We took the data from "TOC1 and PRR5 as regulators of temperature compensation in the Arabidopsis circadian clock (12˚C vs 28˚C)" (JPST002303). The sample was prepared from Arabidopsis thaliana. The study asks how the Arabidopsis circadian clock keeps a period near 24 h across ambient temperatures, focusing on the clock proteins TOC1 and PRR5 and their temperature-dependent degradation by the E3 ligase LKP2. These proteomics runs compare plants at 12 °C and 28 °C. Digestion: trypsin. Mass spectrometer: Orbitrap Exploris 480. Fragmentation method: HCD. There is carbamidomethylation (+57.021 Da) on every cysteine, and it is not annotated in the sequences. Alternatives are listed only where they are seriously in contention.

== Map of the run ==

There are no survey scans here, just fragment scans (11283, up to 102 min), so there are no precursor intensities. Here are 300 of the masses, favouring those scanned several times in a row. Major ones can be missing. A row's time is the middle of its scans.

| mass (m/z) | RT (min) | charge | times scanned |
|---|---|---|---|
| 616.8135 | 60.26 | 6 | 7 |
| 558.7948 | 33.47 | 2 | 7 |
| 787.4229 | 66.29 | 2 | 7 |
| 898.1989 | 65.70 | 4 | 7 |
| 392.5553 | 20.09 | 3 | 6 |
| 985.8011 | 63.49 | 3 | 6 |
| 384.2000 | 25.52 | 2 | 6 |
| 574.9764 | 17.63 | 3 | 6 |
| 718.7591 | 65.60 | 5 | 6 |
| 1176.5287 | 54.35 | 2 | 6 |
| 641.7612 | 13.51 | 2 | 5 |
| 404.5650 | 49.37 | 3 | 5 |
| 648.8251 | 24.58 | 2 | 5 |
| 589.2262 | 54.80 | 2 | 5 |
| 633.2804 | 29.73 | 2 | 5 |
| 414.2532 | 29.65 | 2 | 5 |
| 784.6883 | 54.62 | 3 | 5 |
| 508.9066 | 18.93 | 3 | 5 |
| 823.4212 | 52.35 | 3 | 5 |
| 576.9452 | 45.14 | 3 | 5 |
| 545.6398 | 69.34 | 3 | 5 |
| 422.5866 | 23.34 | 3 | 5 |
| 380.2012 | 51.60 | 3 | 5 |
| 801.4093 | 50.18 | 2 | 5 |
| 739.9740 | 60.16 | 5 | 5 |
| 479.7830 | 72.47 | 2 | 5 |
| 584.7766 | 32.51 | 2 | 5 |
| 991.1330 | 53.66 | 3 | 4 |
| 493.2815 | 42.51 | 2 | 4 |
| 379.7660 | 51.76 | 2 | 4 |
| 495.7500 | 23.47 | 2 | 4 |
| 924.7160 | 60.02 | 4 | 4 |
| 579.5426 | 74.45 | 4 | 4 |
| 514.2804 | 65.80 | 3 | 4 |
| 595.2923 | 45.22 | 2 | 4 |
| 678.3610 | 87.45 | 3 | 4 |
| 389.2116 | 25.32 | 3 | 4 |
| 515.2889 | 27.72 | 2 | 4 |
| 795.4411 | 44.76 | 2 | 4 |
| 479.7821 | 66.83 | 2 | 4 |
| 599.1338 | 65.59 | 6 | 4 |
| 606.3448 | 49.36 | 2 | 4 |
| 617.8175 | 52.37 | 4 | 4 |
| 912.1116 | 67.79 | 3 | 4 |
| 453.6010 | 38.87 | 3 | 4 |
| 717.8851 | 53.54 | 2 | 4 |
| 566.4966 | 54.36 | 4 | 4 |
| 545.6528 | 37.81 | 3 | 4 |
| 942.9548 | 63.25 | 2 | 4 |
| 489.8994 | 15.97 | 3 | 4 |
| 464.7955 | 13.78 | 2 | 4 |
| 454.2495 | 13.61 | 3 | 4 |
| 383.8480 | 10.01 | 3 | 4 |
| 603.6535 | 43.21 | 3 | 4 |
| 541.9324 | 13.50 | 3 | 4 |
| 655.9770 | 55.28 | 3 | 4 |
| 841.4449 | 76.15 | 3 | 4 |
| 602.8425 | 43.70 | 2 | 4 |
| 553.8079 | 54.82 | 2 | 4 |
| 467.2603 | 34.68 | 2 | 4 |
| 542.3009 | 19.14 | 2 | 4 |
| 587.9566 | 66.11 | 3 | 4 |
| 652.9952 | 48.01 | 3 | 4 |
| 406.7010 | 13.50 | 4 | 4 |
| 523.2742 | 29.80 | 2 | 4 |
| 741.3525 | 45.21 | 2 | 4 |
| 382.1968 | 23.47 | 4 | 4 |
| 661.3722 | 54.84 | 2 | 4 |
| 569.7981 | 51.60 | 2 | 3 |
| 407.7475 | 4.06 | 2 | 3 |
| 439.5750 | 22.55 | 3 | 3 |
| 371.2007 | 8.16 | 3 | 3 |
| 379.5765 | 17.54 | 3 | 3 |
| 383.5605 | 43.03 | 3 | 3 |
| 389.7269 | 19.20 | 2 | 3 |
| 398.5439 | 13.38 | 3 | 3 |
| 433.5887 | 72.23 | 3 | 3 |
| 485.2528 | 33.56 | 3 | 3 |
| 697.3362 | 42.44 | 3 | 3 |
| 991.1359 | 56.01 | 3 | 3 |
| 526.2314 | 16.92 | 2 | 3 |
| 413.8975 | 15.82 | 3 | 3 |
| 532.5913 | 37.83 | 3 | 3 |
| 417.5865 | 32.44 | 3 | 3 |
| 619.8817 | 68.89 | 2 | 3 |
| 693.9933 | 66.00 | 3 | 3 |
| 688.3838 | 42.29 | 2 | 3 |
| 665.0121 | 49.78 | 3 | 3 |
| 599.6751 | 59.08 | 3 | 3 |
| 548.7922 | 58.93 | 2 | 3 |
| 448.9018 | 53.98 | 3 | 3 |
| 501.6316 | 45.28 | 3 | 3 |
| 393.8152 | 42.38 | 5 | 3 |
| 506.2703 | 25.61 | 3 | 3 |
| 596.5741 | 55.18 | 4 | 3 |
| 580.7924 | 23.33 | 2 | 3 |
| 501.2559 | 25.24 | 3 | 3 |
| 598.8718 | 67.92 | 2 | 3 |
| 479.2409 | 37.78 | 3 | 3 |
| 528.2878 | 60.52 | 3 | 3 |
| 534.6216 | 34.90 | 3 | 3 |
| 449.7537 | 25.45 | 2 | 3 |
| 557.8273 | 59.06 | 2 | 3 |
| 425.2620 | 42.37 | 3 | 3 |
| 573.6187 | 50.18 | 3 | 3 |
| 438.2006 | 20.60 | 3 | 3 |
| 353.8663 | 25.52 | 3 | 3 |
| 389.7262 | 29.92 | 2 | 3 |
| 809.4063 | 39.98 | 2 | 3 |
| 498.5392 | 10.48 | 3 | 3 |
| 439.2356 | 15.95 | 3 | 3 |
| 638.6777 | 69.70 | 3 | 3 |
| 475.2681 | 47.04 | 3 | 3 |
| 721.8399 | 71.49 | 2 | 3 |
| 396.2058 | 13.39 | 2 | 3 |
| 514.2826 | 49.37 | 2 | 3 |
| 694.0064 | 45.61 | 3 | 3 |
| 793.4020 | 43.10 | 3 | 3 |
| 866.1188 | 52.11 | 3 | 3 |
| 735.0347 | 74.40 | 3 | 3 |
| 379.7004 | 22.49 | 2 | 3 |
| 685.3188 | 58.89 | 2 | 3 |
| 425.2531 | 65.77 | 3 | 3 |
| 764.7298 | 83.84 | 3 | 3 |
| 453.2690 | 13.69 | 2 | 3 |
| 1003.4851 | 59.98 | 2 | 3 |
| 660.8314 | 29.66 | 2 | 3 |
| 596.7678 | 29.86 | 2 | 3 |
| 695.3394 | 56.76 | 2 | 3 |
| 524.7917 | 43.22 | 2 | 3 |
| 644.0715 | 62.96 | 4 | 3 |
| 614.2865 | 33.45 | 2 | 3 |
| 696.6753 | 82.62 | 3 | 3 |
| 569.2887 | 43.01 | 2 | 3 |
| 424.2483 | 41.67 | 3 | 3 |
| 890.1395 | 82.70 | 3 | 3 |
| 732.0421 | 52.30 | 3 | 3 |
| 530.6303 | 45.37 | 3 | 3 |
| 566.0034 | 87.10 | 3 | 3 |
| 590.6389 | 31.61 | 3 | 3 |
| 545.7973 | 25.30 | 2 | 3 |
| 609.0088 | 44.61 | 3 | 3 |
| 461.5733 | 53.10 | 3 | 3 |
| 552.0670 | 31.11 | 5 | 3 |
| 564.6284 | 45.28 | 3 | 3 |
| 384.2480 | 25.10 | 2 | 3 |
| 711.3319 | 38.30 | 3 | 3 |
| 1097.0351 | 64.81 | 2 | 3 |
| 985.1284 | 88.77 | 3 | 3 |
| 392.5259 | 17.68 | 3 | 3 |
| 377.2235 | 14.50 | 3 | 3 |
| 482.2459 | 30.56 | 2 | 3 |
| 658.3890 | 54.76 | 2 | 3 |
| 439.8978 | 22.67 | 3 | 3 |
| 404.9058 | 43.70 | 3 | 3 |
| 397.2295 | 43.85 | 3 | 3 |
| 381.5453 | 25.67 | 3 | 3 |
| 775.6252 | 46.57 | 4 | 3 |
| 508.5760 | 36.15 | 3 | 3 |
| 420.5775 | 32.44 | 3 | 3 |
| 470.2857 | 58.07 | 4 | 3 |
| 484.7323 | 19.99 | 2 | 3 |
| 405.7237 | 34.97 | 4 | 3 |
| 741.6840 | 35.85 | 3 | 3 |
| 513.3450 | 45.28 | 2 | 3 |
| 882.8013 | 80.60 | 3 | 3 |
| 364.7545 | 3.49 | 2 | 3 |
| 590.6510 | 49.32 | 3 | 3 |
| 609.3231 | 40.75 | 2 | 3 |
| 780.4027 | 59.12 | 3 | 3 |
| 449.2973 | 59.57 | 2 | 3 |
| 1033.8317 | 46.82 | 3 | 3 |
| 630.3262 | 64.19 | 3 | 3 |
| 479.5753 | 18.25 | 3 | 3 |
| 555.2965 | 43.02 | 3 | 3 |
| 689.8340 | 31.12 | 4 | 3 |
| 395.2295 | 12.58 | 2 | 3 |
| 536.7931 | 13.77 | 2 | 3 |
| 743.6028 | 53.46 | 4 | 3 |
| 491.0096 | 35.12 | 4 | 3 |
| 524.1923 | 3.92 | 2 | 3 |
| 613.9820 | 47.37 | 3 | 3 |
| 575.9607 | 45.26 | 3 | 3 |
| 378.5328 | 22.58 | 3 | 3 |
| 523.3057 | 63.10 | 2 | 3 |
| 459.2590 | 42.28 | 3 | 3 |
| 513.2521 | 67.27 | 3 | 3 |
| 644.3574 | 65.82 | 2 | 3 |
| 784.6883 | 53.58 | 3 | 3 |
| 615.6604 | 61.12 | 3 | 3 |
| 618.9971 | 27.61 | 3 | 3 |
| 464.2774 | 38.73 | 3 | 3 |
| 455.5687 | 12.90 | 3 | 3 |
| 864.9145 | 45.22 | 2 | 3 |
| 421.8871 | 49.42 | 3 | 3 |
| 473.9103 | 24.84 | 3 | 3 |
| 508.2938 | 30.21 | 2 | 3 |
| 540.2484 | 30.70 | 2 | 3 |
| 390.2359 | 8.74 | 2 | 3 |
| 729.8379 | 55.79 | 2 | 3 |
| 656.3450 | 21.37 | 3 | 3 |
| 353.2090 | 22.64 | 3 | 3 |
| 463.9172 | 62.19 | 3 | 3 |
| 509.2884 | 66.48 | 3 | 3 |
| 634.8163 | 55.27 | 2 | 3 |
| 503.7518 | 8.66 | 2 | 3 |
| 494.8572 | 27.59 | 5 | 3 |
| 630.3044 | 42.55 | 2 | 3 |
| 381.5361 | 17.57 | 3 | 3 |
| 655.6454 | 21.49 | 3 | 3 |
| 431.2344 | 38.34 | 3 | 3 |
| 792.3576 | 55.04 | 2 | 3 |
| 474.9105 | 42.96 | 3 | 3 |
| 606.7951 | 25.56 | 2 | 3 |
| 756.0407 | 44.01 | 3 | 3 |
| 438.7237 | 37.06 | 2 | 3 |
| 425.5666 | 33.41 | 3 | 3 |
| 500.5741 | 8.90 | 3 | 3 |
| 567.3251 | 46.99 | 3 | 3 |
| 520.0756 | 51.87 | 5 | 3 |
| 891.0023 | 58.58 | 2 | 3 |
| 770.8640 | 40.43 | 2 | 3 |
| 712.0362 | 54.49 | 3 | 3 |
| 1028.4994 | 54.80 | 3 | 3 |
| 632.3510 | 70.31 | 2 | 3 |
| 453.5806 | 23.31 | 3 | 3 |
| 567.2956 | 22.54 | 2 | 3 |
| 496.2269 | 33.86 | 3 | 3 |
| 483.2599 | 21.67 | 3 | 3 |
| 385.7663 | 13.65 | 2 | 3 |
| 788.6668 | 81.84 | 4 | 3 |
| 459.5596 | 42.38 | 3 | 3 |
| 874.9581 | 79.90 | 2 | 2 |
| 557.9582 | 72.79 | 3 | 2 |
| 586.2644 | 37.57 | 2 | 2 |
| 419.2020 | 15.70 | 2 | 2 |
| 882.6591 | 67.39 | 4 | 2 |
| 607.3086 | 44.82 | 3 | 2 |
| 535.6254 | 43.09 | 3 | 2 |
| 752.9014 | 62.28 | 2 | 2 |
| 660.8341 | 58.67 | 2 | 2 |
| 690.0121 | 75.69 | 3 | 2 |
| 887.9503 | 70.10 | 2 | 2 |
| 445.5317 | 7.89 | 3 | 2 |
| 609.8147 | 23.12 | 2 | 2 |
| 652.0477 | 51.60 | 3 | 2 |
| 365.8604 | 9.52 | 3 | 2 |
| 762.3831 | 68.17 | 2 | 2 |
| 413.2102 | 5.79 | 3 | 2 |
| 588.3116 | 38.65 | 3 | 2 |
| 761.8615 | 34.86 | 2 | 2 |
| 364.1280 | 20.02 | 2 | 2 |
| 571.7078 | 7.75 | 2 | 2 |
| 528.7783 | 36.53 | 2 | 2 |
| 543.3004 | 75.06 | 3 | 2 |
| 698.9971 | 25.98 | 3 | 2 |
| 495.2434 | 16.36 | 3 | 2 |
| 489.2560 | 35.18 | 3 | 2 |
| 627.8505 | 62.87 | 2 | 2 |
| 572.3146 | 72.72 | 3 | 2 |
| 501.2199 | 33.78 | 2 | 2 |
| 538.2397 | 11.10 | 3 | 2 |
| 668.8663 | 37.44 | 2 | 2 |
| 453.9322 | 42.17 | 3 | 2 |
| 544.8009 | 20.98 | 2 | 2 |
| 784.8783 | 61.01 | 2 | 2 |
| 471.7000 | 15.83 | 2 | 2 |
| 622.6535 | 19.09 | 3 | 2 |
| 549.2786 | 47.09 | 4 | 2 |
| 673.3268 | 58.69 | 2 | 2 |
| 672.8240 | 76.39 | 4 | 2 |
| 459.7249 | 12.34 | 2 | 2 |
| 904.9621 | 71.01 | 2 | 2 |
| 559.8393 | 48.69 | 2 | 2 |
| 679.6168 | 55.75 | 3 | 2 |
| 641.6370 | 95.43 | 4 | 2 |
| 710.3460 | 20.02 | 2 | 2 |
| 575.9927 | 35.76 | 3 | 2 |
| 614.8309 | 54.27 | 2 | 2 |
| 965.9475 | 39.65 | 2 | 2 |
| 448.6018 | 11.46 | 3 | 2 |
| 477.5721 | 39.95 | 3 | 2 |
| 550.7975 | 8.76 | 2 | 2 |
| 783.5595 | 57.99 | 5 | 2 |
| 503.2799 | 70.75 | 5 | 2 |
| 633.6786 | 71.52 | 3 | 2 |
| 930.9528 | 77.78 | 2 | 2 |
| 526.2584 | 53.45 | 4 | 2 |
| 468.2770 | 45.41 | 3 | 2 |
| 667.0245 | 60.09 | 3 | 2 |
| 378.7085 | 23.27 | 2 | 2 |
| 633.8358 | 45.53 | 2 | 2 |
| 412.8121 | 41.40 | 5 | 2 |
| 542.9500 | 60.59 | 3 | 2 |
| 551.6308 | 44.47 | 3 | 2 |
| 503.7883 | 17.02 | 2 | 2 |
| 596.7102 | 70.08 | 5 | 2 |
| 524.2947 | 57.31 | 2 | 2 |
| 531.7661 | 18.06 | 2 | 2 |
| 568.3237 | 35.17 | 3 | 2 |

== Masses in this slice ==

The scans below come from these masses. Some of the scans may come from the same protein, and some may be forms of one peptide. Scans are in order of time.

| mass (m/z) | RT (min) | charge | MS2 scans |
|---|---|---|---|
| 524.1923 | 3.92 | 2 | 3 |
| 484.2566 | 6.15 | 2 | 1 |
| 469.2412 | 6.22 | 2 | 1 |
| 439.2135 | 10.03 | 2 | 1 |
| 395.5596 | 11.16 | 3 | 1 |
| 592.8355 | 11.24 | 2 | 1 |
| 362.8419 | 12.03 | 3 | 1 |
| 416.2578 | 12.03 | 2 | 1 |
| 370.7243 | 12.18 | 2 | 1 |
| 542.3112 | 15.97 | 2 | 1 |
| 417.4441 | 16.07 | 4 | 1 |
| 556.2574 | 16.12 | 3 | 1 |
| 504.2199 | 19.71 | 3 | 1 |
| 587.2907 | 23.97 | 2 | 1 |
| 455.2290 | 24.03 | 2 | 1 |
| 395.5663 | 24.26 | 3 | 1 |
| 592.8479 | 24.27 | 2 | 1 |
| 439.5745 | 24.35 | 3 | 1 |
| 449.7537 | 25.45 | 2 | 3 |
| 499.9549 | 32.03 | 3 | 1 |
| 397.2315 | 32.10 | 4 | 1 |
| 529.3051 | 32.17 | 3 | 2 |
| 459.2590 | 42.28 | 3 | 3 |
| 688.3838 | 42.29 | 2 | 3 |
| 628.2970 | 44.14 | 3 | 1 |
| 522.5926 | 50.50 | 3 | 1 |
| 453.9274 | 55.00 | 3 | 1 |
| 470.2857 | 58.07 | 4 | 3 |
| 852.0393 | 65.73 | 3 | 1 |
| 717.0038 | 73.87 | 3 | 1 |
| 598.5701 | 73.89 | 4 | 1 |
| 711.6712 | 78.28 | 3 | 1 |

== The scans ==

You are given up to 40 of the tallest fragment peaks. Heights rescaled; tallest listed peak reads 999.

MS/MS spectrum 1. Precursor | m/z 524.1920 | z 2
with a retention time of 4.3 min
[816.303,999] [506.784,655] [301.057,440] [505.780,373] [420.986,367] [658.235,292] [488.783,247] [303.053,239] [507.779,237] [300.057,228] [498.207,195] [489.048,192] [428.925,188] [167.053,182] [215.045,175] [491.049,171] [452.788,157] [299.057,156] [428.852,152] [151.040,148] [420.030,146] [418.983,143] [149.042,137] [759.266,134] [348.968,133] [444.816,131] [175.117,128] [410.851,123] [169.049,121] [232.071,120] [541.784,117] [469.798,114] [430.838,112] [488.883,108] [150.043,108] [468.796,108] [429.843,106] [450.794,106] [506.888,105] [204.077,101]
Hits:
  ACGTCCYR | 99%
Assignments:
- y1, 175.117
- a2, 204.077
- b2, 232.071
- y3, 498.207
- y4, 658.235
- y6, 816.303

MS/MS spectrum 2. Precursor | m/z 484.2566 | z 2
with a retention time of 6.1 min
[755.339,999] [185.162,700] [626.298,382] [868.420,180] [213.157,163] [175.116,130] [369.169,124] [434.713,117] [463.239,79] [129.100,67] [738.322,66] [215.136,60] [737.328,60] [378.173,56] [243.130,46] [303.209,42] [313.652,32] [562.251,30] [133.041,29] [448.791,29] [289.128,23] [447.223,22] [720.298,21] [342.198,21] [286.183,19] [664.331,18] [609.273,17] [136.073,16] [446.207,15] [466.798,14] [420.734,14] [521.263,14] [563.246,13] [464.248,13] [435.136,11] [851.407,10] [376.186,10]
Hits:
  VIEYCKR | 99%
Assignments:
- imm. C(cam), 133.041
- imm. Y, 136.073
- y1, 175.116
- a2, 185.162
- b2, 213.157
- IE-CO internal, 215.136
- IE internal, 243.130
- y2-NH3, 286.183
- CK internal, 289.128
- y2, 303.209
- y4++, 313.652
- b3, 342.198
- y5-H2O++, 369.169
- y5++, 378.173
- y6++, 434.713
- y3-NH3, 446.207
- y3, 463.239
- y4-NH3, 609.273
- y4, 626.298
- y5-H2O, 737.328
- y5, 755.339
- y6, 868.420

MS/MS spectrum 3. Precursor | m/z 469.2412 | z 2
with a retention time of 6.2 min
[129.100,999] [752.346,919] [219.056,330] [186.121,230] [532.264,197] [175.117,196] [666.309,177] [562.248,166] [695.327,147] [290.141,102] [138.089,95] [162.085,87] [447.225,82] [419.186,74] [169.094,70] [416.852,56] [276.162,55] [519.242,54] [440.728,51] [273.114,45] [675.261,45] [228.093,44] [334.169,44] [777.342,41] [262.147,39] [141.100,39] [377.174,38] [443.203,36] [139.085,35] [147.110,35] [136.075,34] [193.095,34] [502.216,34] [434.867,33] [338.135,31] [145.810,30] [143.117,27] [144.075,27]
Hits:
  GKGYLEDR | 99%
Assignments:
- imm. Y, 136.075
- b2-NH3, 169.094
- y1, 175.117
- b2, 186.121
- y2-NH3, 273.114
- y2, 290.141
- GYL internal, 334.169
- y3, 419.186
- y7++, 440.728
- y4, 532.264
- y5, 695.327
- y6, 752.346

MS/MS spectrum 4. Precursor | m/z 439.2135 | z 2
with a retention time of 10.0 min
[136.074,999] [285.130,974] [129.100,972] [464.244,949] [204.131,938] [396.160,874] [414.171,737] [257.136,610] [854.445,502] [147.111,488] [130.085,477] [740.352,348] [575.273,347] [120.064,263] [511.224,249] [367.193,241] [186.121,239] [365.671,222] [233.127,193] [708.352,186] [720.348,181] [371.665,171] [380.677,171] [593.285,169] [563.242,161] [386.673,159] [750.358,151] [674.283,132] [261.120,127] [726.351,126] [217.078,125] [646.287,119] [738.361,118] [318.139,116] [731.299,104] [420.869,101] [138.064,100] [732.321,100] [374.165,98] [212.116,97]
Hits:
  HFEPYGK | 99%
Assignments:
- y1-H2O, 129.100
- y1-NH3, 130.085
- imm. Y, 136.074
- y1, 147.111
- y2-H2O, 186.121
- y2, 204.131
- PY-CO internal, 233.127
- a2, 257.136
- PY internal, 261.120
- b2, 285.130
- PYG internal, 318.139
- y3, 367.193
- FEP internal, 374.165
- b3-H2O, 396.160
- b3, 414.171
- y4, 464.244
- b4, 511.224
- y5-H2O, 575.273
- y5, 593.285
- a5, 646.287
- b5, 674.283
- b6, 731.299
- y6, 740.352

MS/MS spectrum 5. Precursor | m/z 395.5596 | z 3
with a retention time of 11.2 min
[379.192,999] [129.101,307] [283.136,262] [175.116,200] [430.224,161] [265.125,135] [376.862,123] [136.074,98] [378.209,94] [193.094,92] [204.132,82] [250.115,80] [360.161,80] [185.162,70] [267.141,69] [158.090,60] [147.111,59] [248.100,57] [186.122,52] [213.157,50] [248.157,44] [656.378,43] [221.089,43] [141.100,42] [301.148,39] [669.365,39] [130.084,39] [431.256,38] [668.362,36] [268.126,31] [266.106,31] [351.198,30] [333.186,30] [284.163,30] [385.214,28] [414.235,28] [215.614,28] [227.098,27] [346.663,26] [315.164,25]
Hits:
  KGAQVTAVPEGK | 99%
Assignments:
- y1-H2O, 129.101
- y1-NH3, 130.084
- y1, 147.111
- b2, 186.122
- y2, 204.132
- y4++, 215.614
- b6-H2O++, 284.163
- y3-H2O, 315.164
- b4, 385.214
- y4, 430.224

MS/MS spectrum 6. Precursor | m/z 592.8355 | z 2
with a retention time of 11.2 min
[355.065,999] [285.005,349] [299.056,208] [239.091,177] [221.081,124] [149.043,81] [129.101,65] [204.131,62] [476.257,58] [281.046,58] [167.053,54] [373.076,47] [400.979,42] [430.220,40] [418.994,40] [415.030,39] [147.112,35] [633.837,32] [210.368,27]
Hits:
  KGAQVTAVPEGK | 60%
Assignments:
- y1-H2O, 129.101
- y1, 147.112
- y2, 204.131

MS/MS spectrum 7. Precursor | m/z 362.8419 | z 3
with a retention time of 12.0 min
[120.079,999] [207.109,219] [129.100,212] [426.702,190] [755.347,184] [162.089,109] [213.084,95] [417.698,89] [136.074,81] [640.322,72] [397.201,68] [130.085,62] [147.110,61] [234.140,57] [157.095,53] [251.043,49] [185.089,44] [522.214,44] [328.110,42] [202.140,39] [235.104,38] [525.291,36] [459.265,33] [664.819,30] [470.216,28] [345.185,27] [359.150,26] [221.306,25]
Hits:
  FSPDDKYSK | 99%
Assignments:
- imm. F, 120.079
- y1-H2O, 129.100
- y1-NH3, 130.085
- imm. Y, 136.074
- y1, 147.110
- SP-CO internal, 157.095
- SP internal, 185.089
- a2, 207.109
- PD internal, 213.084
- y2, 234.140
- b2, 235.104
- PDD internal, 328.110
- DDK internal, 359.150
- y3, 397.201
- y7-H2O++, 417.698
- y7++, 426.702
- y8++, 470.216
- DDKY internal, 522.214
- y4, 525.291
- y5, 640.322
- y6, 755.347

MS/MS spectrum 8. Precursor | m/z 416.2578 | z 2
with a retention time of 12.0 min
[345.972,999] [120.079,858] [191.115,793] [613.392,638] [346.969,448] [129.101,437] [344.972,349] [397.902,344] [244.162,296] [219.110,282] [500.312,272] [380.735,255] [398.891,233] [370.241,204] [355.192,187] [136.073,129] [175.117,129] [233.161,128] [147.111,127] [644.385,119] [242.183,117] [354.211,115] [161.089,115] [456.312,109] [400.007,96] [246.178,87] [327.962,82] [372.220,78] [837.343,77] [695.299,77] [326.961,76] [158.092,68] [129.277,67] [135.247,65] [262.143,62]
Hits:
  AFLKQPK | 99%
Assignments:
- imm. F, 120.079
- y1-H2O, 129.101
- y1, 147.111
- a2, 191.115
- b2, 219.110
- LK internal, 242.183
- y2, 244.162
- y3-H2O, 354.211
- y3-NH3, 355.192
- LKQ internal, 370.241
- y3, 372.220
- y6++, 380.735
- y4, 500.312
- y5, 613.392

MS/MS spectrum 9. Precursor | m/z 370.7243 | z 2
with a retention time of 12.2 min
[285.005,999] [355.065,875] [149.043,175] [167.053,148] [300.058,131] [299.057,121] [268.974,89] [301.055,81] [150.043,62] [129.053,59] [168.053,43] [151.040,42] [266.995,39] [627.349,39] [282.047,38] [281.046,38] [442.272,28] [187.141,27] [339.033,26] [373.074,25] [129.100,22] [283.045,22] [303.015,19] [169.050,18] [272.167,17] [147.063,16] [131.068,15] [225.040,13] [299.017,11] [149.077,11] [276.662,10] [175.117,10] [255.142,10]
Hits:
  LGQAVPR | 90%
Assignments:
- y1, 175.117
- y2-NH3, 255.142
- y2, 272.167
- y4, 442.272
- y6, 627.349

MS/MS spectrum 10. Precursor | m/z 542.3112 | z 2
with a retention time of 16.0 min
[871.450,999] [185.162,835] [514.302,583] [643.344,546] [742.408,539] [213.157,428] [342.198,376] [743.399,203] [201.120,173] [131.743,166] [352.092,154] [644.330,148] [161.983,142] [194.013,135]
Hits:
  VIEVEGPRGK | 90%
Assignments:
- a2, 185.162
- b2, 213.157
- b3, 342.198
- y5, 514.302
- y6, 643.344
- y7, 742.408
- y8, 871.450

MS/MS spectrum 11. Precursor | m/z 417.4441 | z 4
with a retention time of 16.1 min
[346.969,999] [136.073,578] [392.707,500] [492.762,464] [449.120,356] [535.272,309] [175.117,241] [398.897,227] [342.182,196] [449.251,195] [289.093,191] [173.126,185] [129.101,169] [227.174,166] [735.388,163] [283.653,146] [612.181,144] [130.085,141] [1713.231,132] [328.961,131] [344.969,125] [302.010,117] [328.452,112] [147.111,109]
Hits:
  CQCYASLTTHGGRR | 99%
Assignments:
- y3+++, 130.085
- imm. Y, 136.073
- y1, 175.117
- b2, 289.093
- y6++, 342.182
- y7++, 392.707
- b3, 449.120
- y8++, 449.251
- y9++, 492.762
- b4, 612.181

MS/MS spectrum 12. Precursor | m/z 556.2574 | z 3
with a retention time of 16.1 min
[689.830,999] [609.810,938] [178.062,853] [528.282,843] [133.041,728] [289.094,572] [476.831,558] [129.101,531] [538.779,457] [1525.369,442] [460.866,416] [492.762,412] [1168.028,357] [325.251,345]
Hits:
  CQCYASLTTHGGRR | 90%
Assignments:
- a1, 133.041
- b2, 289.094
- y9++, 492.762
- y10++, 528.282
- y11++, 609.810
- y12++, 689.830

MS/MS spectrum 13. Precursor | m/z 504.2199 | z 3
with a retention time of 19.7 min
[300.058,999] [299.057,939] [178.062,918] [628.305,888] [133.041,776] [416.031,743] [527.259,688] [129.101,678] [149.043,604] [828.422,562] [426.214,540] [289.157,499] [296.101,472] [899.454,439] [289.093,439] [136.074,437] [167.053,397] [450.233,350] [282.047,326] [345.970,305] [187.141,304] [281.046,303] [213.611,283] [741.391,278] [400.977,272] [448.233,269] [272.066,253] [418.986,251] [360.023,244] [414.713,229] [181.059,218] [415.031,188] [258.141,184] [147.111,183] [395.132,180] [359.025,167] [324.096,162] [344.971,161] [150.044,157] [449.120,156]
Against scan 11, this peptide measures about 156.11 Da lighter. Recurring here: scan 11's b2 and b3. Shifted by that mass, divided by the ion's charge: scan 11's y9++ to 414.713 (y8++ here).
Hits:
  CQCYASLTTHGGR | 99%
Assignments:
- a1, 133.041
- imm. Y, 136.074
- y4++, 213.611
- b2-NH3, 272.066
- b2, 289.093
- y3, 289.157
- CY-CO internal, 296.101
- CY internal, 324.096
- CYA internal, 395.132
- y8++, 414.713
- y4, 426.214
- b3, 449.120
- y9++, 450.233
- y5, 527.259
- y6, 628.305
- y7, 741.391
- y8, 828.422
- y9, 899.454

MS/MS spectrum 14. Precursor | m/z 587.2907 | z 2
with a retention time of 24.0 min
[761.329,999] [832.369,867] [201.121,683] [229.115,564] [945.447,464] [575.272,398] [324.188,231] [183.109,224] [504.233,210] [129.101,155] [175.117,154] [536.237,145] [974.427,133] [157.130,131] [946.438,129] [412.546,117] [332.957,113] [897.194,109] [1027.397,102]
Hits:
  EVLAGEAAEER | 99%
Assignments:
- y1, 175.117
- a2, 201.121
- b2, 229.115
- b3-H2O, 324.188
- y4, 504.233
- y5, 575.272
- y7, 761.329
- y8, 832.369
- y9, 945.447

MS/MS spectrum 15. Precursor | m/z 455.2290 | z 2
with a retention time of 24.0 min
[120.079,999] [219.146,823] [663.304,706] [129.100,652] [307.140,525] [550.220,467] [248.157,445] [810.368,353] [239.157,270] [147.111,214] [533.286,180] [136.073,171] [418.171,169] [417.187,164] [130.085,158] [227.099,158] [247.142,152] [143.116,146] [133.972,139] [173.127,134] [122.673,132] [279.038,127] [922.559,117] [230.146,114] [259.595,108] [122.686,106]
Hits:
  VFIDQCK | 99%
Assignments:
- imm. F, 120.079
- y1-H2O, 129.100
- y1-NH3, 130.085
- y1, 147.111
- a2, 219.146
- b2, 247.142
- y2, 307.140
- y3-H2O, 417.187
- y3-NH3, 418.171
- y4, 550.220
- y5, 663.304
- y6, 810.368

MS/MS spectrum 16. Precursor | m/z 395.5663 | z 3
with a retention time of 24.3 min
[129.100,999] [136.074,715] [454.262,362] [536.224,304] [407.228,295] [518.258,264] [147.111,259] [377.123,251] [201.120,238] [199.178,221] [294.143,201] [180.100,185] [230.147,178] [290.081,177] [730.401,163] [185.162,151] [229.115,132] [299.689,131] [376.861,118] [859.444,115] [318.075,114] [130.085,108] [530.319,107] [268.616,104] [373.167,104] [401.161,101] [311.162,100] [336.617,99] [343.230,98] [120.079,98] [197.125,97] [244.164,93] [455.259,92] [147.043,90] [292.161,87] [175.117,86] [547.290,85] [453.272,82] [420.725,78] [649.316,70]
Hits:
  LLVEAESAKPK | 90%
Assignments:
- y1-H2O, 129.100
- y1-NH3, 130.085
- y1, 147.111
- a2, 199.178
- y2, 244.164
- y5, 530.319
- y7, 730.401
- y8, 859.444

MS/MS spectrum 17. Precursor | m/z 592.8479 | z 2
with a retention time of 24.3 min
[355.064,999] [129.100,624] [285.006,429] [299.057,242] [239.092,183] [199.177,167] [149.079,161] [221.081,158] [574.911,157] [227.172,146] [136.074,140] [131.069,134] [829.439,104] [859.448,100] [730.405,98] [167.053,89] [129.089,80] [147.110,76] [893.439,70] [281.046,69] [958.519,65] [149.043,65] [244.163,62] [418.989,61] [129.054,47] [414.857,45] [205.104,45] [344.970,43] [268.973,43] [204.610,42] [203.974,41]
Same neutral mass as scan 16, at another charge and at about the same time. The peaks in common include that scan's y1, y2, y7 and y8.
Hits:
  LLVEAESAKPK | 90%
Assignments:
- y1-H2O, 129.100
- y1, 147.110
- a2, 199.177
- b2, 227.172
- y2, 244.163
- y7, 730.405
- y8, 859.448
- y9, 958.519

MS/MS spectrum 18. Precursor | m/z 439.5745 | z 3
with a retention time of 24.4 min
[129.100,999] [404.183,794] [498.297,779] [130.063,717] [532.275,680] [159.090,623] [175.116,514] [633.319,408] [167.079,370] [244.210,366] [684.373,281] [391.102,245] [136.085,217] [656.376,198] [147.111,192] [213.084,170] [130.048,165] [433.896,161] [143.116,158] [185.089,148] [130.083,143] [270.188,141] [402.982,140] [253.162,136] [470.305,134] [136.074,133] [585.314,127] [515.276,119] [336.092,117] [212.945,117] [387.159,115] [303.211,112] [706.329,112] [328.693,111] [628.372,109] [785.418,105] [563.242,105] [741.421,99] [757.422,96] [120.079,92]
Hits:
  LRVEWTKNDR | 99%
Assignments:
- imm. W, 159.090
- y1, 175.116
- b2-NH3, 253.162
- b2, 270.188
- y3-NH3, 387.159
- y3, 404.183
- precursor-NH3+++, 433.896
- a4, 470.305
- b4, 498.297
- y4, 532.275
- y5, 633.319
- a5, 656.376
- b5, 684.373
- a6, 757.422
- b6, 785.418

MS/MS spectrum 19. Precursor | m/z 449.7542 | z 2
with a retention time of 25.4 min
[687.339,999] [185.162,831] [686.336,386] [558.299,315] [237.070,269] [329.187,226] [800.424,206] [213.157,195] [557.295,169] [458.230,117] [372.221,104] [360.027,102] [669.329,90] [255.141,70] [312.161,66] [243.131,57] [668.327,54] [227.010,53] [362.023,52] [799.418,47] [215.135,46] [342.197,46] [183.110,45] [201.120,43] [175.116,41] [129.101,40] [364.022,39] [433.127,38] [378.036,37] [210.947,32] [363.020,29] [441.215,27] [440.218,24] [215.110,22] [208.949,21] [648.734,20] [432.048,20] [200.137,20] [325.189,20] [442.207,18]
Relative to scan 10, the neutral mass is about 185.11 Da lighter. The peaks in common include scan 10's b2 and b3. Moved by the same mass: scan 10's y5 to 329.187 (y3 here), y6 to 458.230 (y4 here), y7 to 557.295 (y5 here), y8 to 686.336 (y6 here).
Hits:
  VIEVEGPR | 99%
Assignments:
- y1, 175.116
- a2, 185.162
- b2, 213.157
- IE-CO internal, 215.135
- IE internal, 243.131
- y2-NH3, 255.141
- y3-NH3, 312.161
- y3, 329.187
- b3, 342.197
- y4-H2O, 440.218
- y4, 458.230
- y5, 557.295
- y6-H2O, 668.327
- y6, 686.336
- y7, 799.418

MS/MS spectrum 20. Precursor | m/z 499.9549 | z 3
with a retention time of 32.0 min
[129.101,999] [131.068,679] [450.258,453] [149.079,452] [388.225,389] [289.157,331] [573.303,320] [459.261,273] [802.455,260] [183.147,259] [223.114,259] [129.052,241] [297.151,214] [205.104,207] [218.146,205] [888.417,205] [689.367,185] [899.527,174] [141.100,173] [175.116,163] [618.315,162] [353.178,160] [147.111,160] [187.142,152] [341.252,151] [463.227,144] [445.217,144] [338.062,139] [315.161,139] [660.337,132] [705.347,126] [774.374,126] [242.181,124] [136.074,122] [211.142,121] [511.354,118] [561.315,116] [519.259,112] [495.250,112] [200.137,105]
Hits:
  IKVIGVGGGGSNAVNR | 99%
Assignments:
- y1, 175.116
- b2, 242.181
- y2, 289.157
- b3, 341.252
- y3, 388.225
- y4, 459.261
- b5, 511.354
- y5, 573.303
- y6, 660.337
- y8, 774.374
- y10, 888.417

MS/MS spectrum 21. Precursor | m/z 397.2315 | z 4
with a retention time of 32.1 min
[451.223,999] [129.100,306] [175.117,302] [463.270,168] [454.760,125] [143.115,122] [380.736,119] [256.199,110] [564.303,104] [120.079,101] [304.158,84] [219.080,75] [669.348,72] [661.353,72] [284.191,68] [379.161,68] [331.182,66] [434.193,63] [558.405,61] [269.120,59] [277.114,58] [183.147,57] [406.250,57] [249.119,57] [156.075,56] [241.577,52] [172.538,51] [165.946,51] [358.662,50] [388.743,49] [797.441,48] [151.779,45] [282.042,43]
Hits:
  KKPEKVTNPLFER | 99%
Assignments:
- imm. F, 120.079
- b2++, 129.100
- y1, 175.117
- FE-CO internal, 249.119
- FE internal, 277.114
- y2, 304.158
- y5++, 331.182
- b7++, 406.250
- y3-NH3, 434.193
- y3, 451.223
- b8-NH3++, 454.760
- b8++, 463.270
- y4, 564.303
- y5, 661.353
- PEKVTN internal, 669.348

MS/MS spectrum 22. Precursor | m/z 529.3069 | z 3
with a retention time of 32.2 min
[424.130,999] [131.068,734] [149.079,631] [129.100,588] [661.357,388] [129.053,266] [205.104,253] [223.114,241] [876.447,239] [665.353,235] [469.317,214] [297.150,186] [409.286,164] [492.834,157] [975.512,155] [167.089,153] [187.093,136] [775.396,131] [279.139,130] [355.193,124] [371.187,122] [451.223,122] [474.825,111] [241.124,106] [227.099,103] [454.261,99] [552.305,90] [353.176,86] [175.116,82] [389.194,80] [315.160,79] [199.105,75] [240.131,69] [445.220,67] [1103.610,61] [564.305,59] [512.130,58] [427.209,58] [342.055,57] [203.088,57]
The same neutral mass as scan 21, in a different charge state and at about the same time. The peaks in common include scan 21's b2++, y1, y3, y4 and y5.
Hits:
  KKPEKVTNPLFER | 99%
Assignments:
- b2++, 129.100
- y1, 175.116
- VTN-H2O internal, 297.150
- VTN internal, 315.160
- KPE internal, 355.193
- y3, 451.223
- b8-H2O++, 454.261
- y9++, 552.305
- y4, 564.305
- y5, 661.357
- y11++, 665.353
- y6, 775.396
- y7, 876.447
- y8, 975.512
- y9, 1103.610

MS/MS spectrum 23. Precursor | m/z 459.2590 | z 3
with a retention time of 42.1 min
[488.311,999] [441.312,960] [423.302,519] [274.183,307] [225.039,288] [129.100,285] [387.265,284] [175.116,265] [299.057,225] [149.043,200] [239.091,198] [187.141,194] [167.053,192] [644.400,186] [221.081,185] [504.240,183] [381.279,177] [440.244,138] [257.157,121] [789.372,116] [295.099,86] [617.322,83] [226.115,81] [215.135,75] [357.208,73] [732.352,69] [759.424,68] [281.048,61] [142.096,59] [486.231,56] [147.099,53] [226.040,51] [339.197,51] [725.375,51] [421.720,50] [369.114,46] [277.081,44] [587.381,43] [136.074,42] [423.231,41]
Hits:
  KVEM(ox)LDGVTIVR | 99%
Assignments:
- y1, 175.116
- TI-CO internal, 187.141
- TI internal, 215.135
- y2-NH3, 257.157
- y2, 274.183
- EM(ox) internal, 277.081
- b3-H2O, 339.197
- b3, 357.208
- y3, 387.265
- b4-CH4SO, 440.244
- b4-H2O, 486.231
- y4, 488.311
- b4, 504.240
- y5, 587.381
- b5, 617.322
- y6, 644.400
- b7-CH4SO, 725.375
- b6, 732.352
- y7, 759.424
- b7, 789.372

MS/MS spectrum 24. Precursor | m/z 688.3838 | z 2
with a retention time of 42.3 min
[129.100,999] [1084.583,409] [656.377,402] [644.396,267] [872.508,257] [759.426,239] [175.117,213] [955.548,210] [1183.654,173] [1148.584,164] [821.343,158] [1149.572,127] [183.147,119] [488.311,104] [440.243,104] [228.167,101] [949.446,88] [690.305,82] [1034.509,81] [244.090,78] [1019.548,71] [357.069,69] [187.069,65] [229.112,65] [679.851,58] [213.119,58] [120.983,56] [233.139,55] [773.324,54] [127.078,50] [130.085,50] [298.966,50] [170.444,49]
Same neutral mass as scan 23, at another charge and at about the same time. Shared peaks include scan 23's y1, y4, y6 and y7.
Hits:
  KVEM(ox)LDGVTIVR | 99%
Assignments:
- y1, 175.117
- b2, 228.167
- b4-CH4SO, 440.243
- y4, 488.311
- y6, 644.396
- precursor-CH4SO++, 656.377
- y7, 759.426
- y8, 872.508
- y9-CH4SO, 955.548
- y9, 1019.548
- y10-CH4SO, 1084.583
- y10, 1148.584
- y11-CH4SO, 1183.654

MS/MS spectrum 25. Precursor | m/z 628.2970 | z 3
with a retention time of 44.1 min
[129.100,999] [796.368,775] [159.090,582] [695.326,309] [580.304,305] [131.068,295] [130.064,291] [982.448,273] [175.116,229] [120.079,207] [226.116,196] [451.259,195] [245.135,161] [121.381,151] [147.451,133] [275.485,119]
Hits:
  KVPQCNSSWTDEYIR | 90%
Assignments:
- imm. W, 159.090
- y1, 175.116
- PQ internal, 226.116
- y3, 451.259
- y4, 580.304
- y5, 695.326
- y6, 796.368
- y7, 982.448

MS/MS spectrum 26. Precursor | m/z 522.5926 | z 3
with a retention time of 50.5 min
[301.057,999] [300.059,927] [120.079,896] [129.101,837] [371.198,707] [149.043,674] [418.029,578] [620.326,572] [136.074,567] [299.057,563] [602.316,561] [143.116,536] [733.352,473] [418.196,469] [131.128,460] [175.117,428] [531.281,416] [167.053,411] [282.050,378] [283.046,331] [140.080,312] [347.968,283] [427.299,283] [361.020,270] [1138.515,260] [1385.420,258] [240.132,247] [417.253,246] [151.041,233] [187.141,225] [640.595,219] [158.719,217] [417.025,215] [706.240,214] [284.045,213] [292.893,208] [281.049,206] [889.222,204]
Hits:
  AVEKEFEMALQDR | 99%
Assignments:
- imm. F, 120.079
- a2, 143.116
- y1, 175.117
- y3, 418.196
- y4, 531.281
- y5, 602.316
- y6, 733.352
- y9, 1138.515

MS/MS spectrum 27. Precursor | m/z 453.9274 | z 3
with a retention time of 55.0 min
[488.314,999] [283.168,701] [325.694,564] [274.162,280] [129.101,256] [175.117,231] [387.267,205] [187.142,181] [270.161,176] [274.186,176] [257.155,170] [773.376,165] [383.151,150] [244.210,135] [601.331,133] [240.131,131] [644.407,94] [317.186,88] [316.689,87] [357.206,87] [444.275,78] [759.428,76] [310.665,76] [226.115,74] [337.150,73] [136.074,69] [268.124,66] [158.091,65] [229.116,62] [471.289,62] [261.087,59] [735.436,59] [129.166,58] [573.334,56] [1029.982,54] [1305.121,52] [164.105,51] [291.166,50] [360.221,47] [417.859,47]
Compared with scan 24, the neutral mass is about 15.99 Da lighter. Recurring here: scan 24's y1, y4, y6 and y7.
Hits:
  KVEMLDGVTIVR | 99%
Assignments:
- y1-NH3, 158.091
- y1, 175.117
- y2-NH3, 257.155
- y2, 274.186
- b3, 357.206
- y3, 387.267
- y4-NH3, 471.289
- y4, 488.314
- a5, 573.334
- b5, 601.331
- y6, 644.407
- y7, 759.428
- b7, 773.376

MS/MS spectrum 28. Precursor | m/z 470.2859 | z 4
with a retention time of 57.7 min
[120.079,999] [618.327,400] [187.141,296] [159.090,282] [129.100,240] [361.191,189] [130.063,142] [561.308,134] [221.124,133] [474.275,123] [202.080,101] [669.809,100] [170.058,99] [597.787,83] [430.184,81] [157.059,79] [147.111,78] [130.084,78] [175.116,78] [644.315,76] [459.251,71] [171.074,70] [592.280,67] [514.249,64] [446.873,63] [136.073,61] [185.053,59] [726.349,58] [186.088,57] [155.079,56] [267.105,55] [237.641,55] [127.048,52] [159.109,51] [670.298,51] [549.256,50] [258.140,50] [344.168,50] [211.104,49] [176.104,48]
Hits: unknown

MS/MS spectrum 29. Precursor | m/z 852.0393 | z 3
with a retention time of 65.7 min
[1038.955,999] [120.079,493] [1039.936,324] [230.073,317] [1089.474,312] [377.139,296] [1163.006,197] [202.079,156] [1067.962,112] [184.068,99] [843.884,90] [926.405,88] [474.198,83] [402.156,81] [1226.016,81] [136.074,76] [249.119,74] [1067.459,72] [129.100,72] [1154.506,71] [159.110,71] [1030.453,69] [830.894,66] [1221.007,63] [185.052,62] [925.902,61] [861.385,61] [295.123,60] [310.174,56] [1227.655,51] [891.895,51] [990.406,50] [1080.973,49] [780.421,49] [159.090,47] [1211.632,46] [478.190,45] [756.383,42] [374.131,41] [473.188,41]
Hits:
  NDFTPEEEEEVRRENQWAFE | 90%
Assignments:
- imm. F, 120.079
- imm. W, 159.090
- a2, 202.079
- b2, 230.073
- FT internal, 249.119
- y2, 295.123
- b3, 377.139
- b4, 478.190
- y13++, 861.385
- y14++, 925.902
- y14++ isotope, 926.405
- y16++, 1038.955
- y17++, 1089.474
- y18++, 1163.006

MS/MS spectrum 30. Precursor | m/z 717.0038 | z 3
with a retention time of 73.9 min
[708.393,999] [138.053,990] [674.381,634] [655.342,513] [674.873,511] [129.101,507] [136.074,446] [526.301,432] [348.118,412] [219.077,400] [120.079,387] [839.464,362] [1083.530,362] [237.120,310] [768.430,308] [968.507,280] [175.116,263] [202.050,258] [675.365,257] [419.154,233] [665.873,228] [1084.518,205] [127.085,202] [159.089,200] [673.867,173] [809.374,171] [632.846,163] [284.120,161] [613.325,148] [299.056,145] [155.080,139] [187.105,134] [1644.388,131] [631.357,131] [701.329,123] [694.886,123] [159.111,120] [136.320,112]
Hits:
  AM(ox)EALSEGNFDEAIEHLTR | 99%
Assignments:
- imm. F, 120.079
- b2-CH4SO, 155.080
- y1, 175.116
- b2, 219.077
- b3-CH4SO, 284.120
- b3, 348.118
- b4, 419.154
- y4, 526.301
- y5, 655.342
- y12++, 701.329
- y6, 768.430
- y14++, 809.374
- y7, 839.464
- y8, 968.507
- y9, 1083.530

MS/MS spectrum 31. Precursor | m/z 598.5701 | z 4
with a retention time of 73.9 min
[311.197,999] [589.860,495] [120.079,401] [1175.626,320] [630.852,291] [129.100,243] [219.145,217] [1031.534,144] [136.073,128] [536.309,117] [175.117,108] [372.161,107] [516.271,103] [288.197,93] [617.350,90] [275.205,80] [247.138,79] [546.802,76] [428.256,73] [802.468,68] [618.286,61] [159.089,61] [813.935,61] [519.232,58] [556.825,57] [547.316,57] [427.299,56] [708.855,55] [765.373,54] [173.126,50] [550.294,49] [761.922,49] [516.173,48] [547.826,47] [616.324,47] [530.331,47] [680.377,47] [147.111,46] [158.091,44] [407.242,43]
Hits:
  FVYAHFPINASIGGDGKSIEIR | 90%
Assignments:
- imm. F, 120.079
- imm. Y, 136.073
- y1-NH3, 158.091
- y1, 175.117
- a2, 219.145
- b2, 247.138
- y2, 288.197
- YAH internal, 372.161
- y10++, 516.271
- YAHF internal, 519.232
- y4, 530.331
- y12++, 616.324
- y5, 617.350
- b5, 618.286
- y14++, 708.855
- b6, 765.373
- y7, 802.468
- y16++, 813.935
- y10, 1031.534

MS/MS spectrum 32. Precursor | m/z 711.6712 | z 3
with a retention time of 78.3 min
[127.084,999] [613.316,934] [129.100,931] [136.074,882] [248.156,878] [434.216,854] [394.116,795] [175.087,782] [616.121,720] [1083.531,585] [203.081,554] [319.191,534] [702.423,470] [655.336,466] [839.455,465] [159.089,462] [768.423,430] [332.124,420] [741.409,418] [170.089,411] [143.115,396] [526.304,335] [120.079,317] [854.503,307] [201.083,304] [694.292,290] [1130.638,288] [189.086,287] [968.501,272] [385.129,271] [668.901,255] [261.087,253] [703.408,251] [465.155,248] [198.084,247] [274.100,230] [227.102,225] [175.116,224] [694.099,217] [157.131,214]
Compared with scan 30, this peptide measures about 16.00 Da lighter. Recurring here: that scan's y1, y4, y5, y6, y7, y8 and y9. Shifted by that mass: that scan's b2 to 203.081, b3 to 332.124.
Hits:
  AMEALSEGNFDEAIEHLTR | 90%
Assignments:
- imm. F, 120.079
- a2, 175.087
- y1, 175.116
- b2, 203.081
- SEG internal, 274.100
- b3, 332.124
- y4, 526.304
- y5, 655.336
- y6, 768.423
- y7, 839.455
- y8, 968.501
- y9, 1083.531

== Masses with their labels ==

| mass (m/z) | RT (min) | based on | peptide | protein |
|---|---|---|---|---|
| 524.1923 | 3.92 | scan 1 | ACGTCCYR | GASA1 |
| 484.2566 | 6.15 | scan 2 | VIEYCKR | SKP1A (or a close relative) |
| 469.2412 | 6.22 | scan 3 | GKGYLEDR | GLN2 |
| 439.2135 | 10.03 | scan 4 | HFEPYGK | RS41 (or a close relative) |
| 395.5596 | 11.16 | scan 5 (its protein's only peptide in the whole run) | KGAQVTAVPEGK | At1g09620 (rests on one peptide) |
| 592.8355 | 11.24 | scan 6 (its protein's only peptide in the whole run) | KGAQVTAVPEGK (uncertain) | At1g09620, if the peptide is right (rests on one peptide) |
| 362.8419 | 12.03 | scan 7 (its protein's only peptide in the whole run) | FSPDDKYSK | At2g20490 (rests on one peptide) |
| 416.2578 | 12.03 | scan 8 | AFLKQPK | RPS11A (or a close relative) |
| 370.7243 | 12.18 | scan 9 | LGQAVPR | SEC8 |
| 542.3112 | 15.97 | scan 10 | VIEVEGPRGK | RPL9B (or a close relative) |
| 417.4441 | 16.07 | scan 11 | CQCYASLTTHGGRR | GASA1 |
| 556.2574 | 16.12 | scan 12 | CQCYASLTTHGGRR | GASA1 |
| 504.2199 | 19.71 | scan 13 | CQCYASLTTHGGR | GASA1 |
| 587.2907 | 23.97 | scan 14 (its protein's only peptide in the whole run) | EVLAGEAAEER | UGT73B2 (rests on one peptide) |
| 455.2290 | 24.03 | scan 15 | VFIDQCK | At4g22670 |
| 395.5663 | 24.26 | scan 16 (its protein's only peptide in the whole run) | LLVEAESAKPK | IQD31 (rests on one peptide) |
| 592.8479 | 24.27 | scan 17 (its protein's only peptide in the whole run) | LLVEAESAKPK | IQD31 (rests on one peptide) |
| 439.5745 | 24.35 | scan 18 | LRVEWTKNDR | RS41 |
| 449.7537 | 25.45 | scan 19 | VIEVEGPR | RPL9B (or a close relative) |
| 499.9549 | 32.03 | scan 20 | IKVIGVGGGGSNAVNR | FTSZ2-1 (or a close relative) |
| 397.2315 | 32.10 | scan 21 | KKPEKVTNPLFER | RPL7AB |
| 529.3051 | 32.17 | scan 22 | KKPEKVTNPLFER | RPL7AB |
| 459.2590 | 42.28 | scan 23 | KVEM(ox)LDGVTIVR | RPL9B |
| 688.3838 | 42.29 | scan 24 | KVEM(ox)LDGVTIVR | RPL9B |
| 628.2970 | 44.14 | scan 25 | KVPQCNSSWTDEYIR | At3g13930 |
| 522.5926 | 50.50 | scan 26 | AVEKEFEMALQDR | HSP70-14 (or a close relative) |
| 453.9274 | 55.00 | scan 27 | KVEMLDGVTIVR | RPL9B |
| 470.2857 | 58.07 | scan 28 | not assigned | - |
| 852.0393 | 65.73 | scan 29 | NDFTPEEEEEVRRENQWAFE | SKP1A (or a close relative) |
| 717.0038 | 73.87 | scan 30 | AM(ox)EALSEGNFDEAIEHLTR | At4g22670 |
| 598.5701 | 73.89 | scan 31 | FVYAHFPINASIGGDGKSIEIR | RPL9B |
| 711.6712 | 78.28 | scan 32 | AMEALSEGNFDEAIEHLTR | At4g22670 |

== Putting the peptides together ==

- Scans 1, 11, 12 and 13: 3 peptides of Gibberellin-regulated protein 1 (GASA1, P46689). These scans cover residues 60-67 and 82-95 of its 98 residues.
- Scans 2 and 29: 2 peptides of SKP1-like protein 1A (SKP1A, Q39255). These scans cover residues 55-61 and 141-160 of its 160 residues. Each could also come from a close relative.
- Scans 4 and 18: 2 peptides of Serine/arginine-rich splicing factor RS41 (RS41, P92966). These scans cover residues 67-76 and 116-122 of its 356 residues. 1 of the peptides could also come from a close relative.
- Scans 10, 19, 23, 24, 27 and 31: 4 peptides of Large ribosomal subunit protein uL6z/uL6y (RPL9B, P49209). These scans cover residues 24-33, 97-118 and 128-139 of its 194 residues. 2 of the peptides could also come from a close relative.
- Scans 15, 30 and 32: 2 peptides of FAM10 family protein At4g22670 (At4g22670, Q93YR3). These scans cover residues 11-17 and 130-148 of its 441 residues.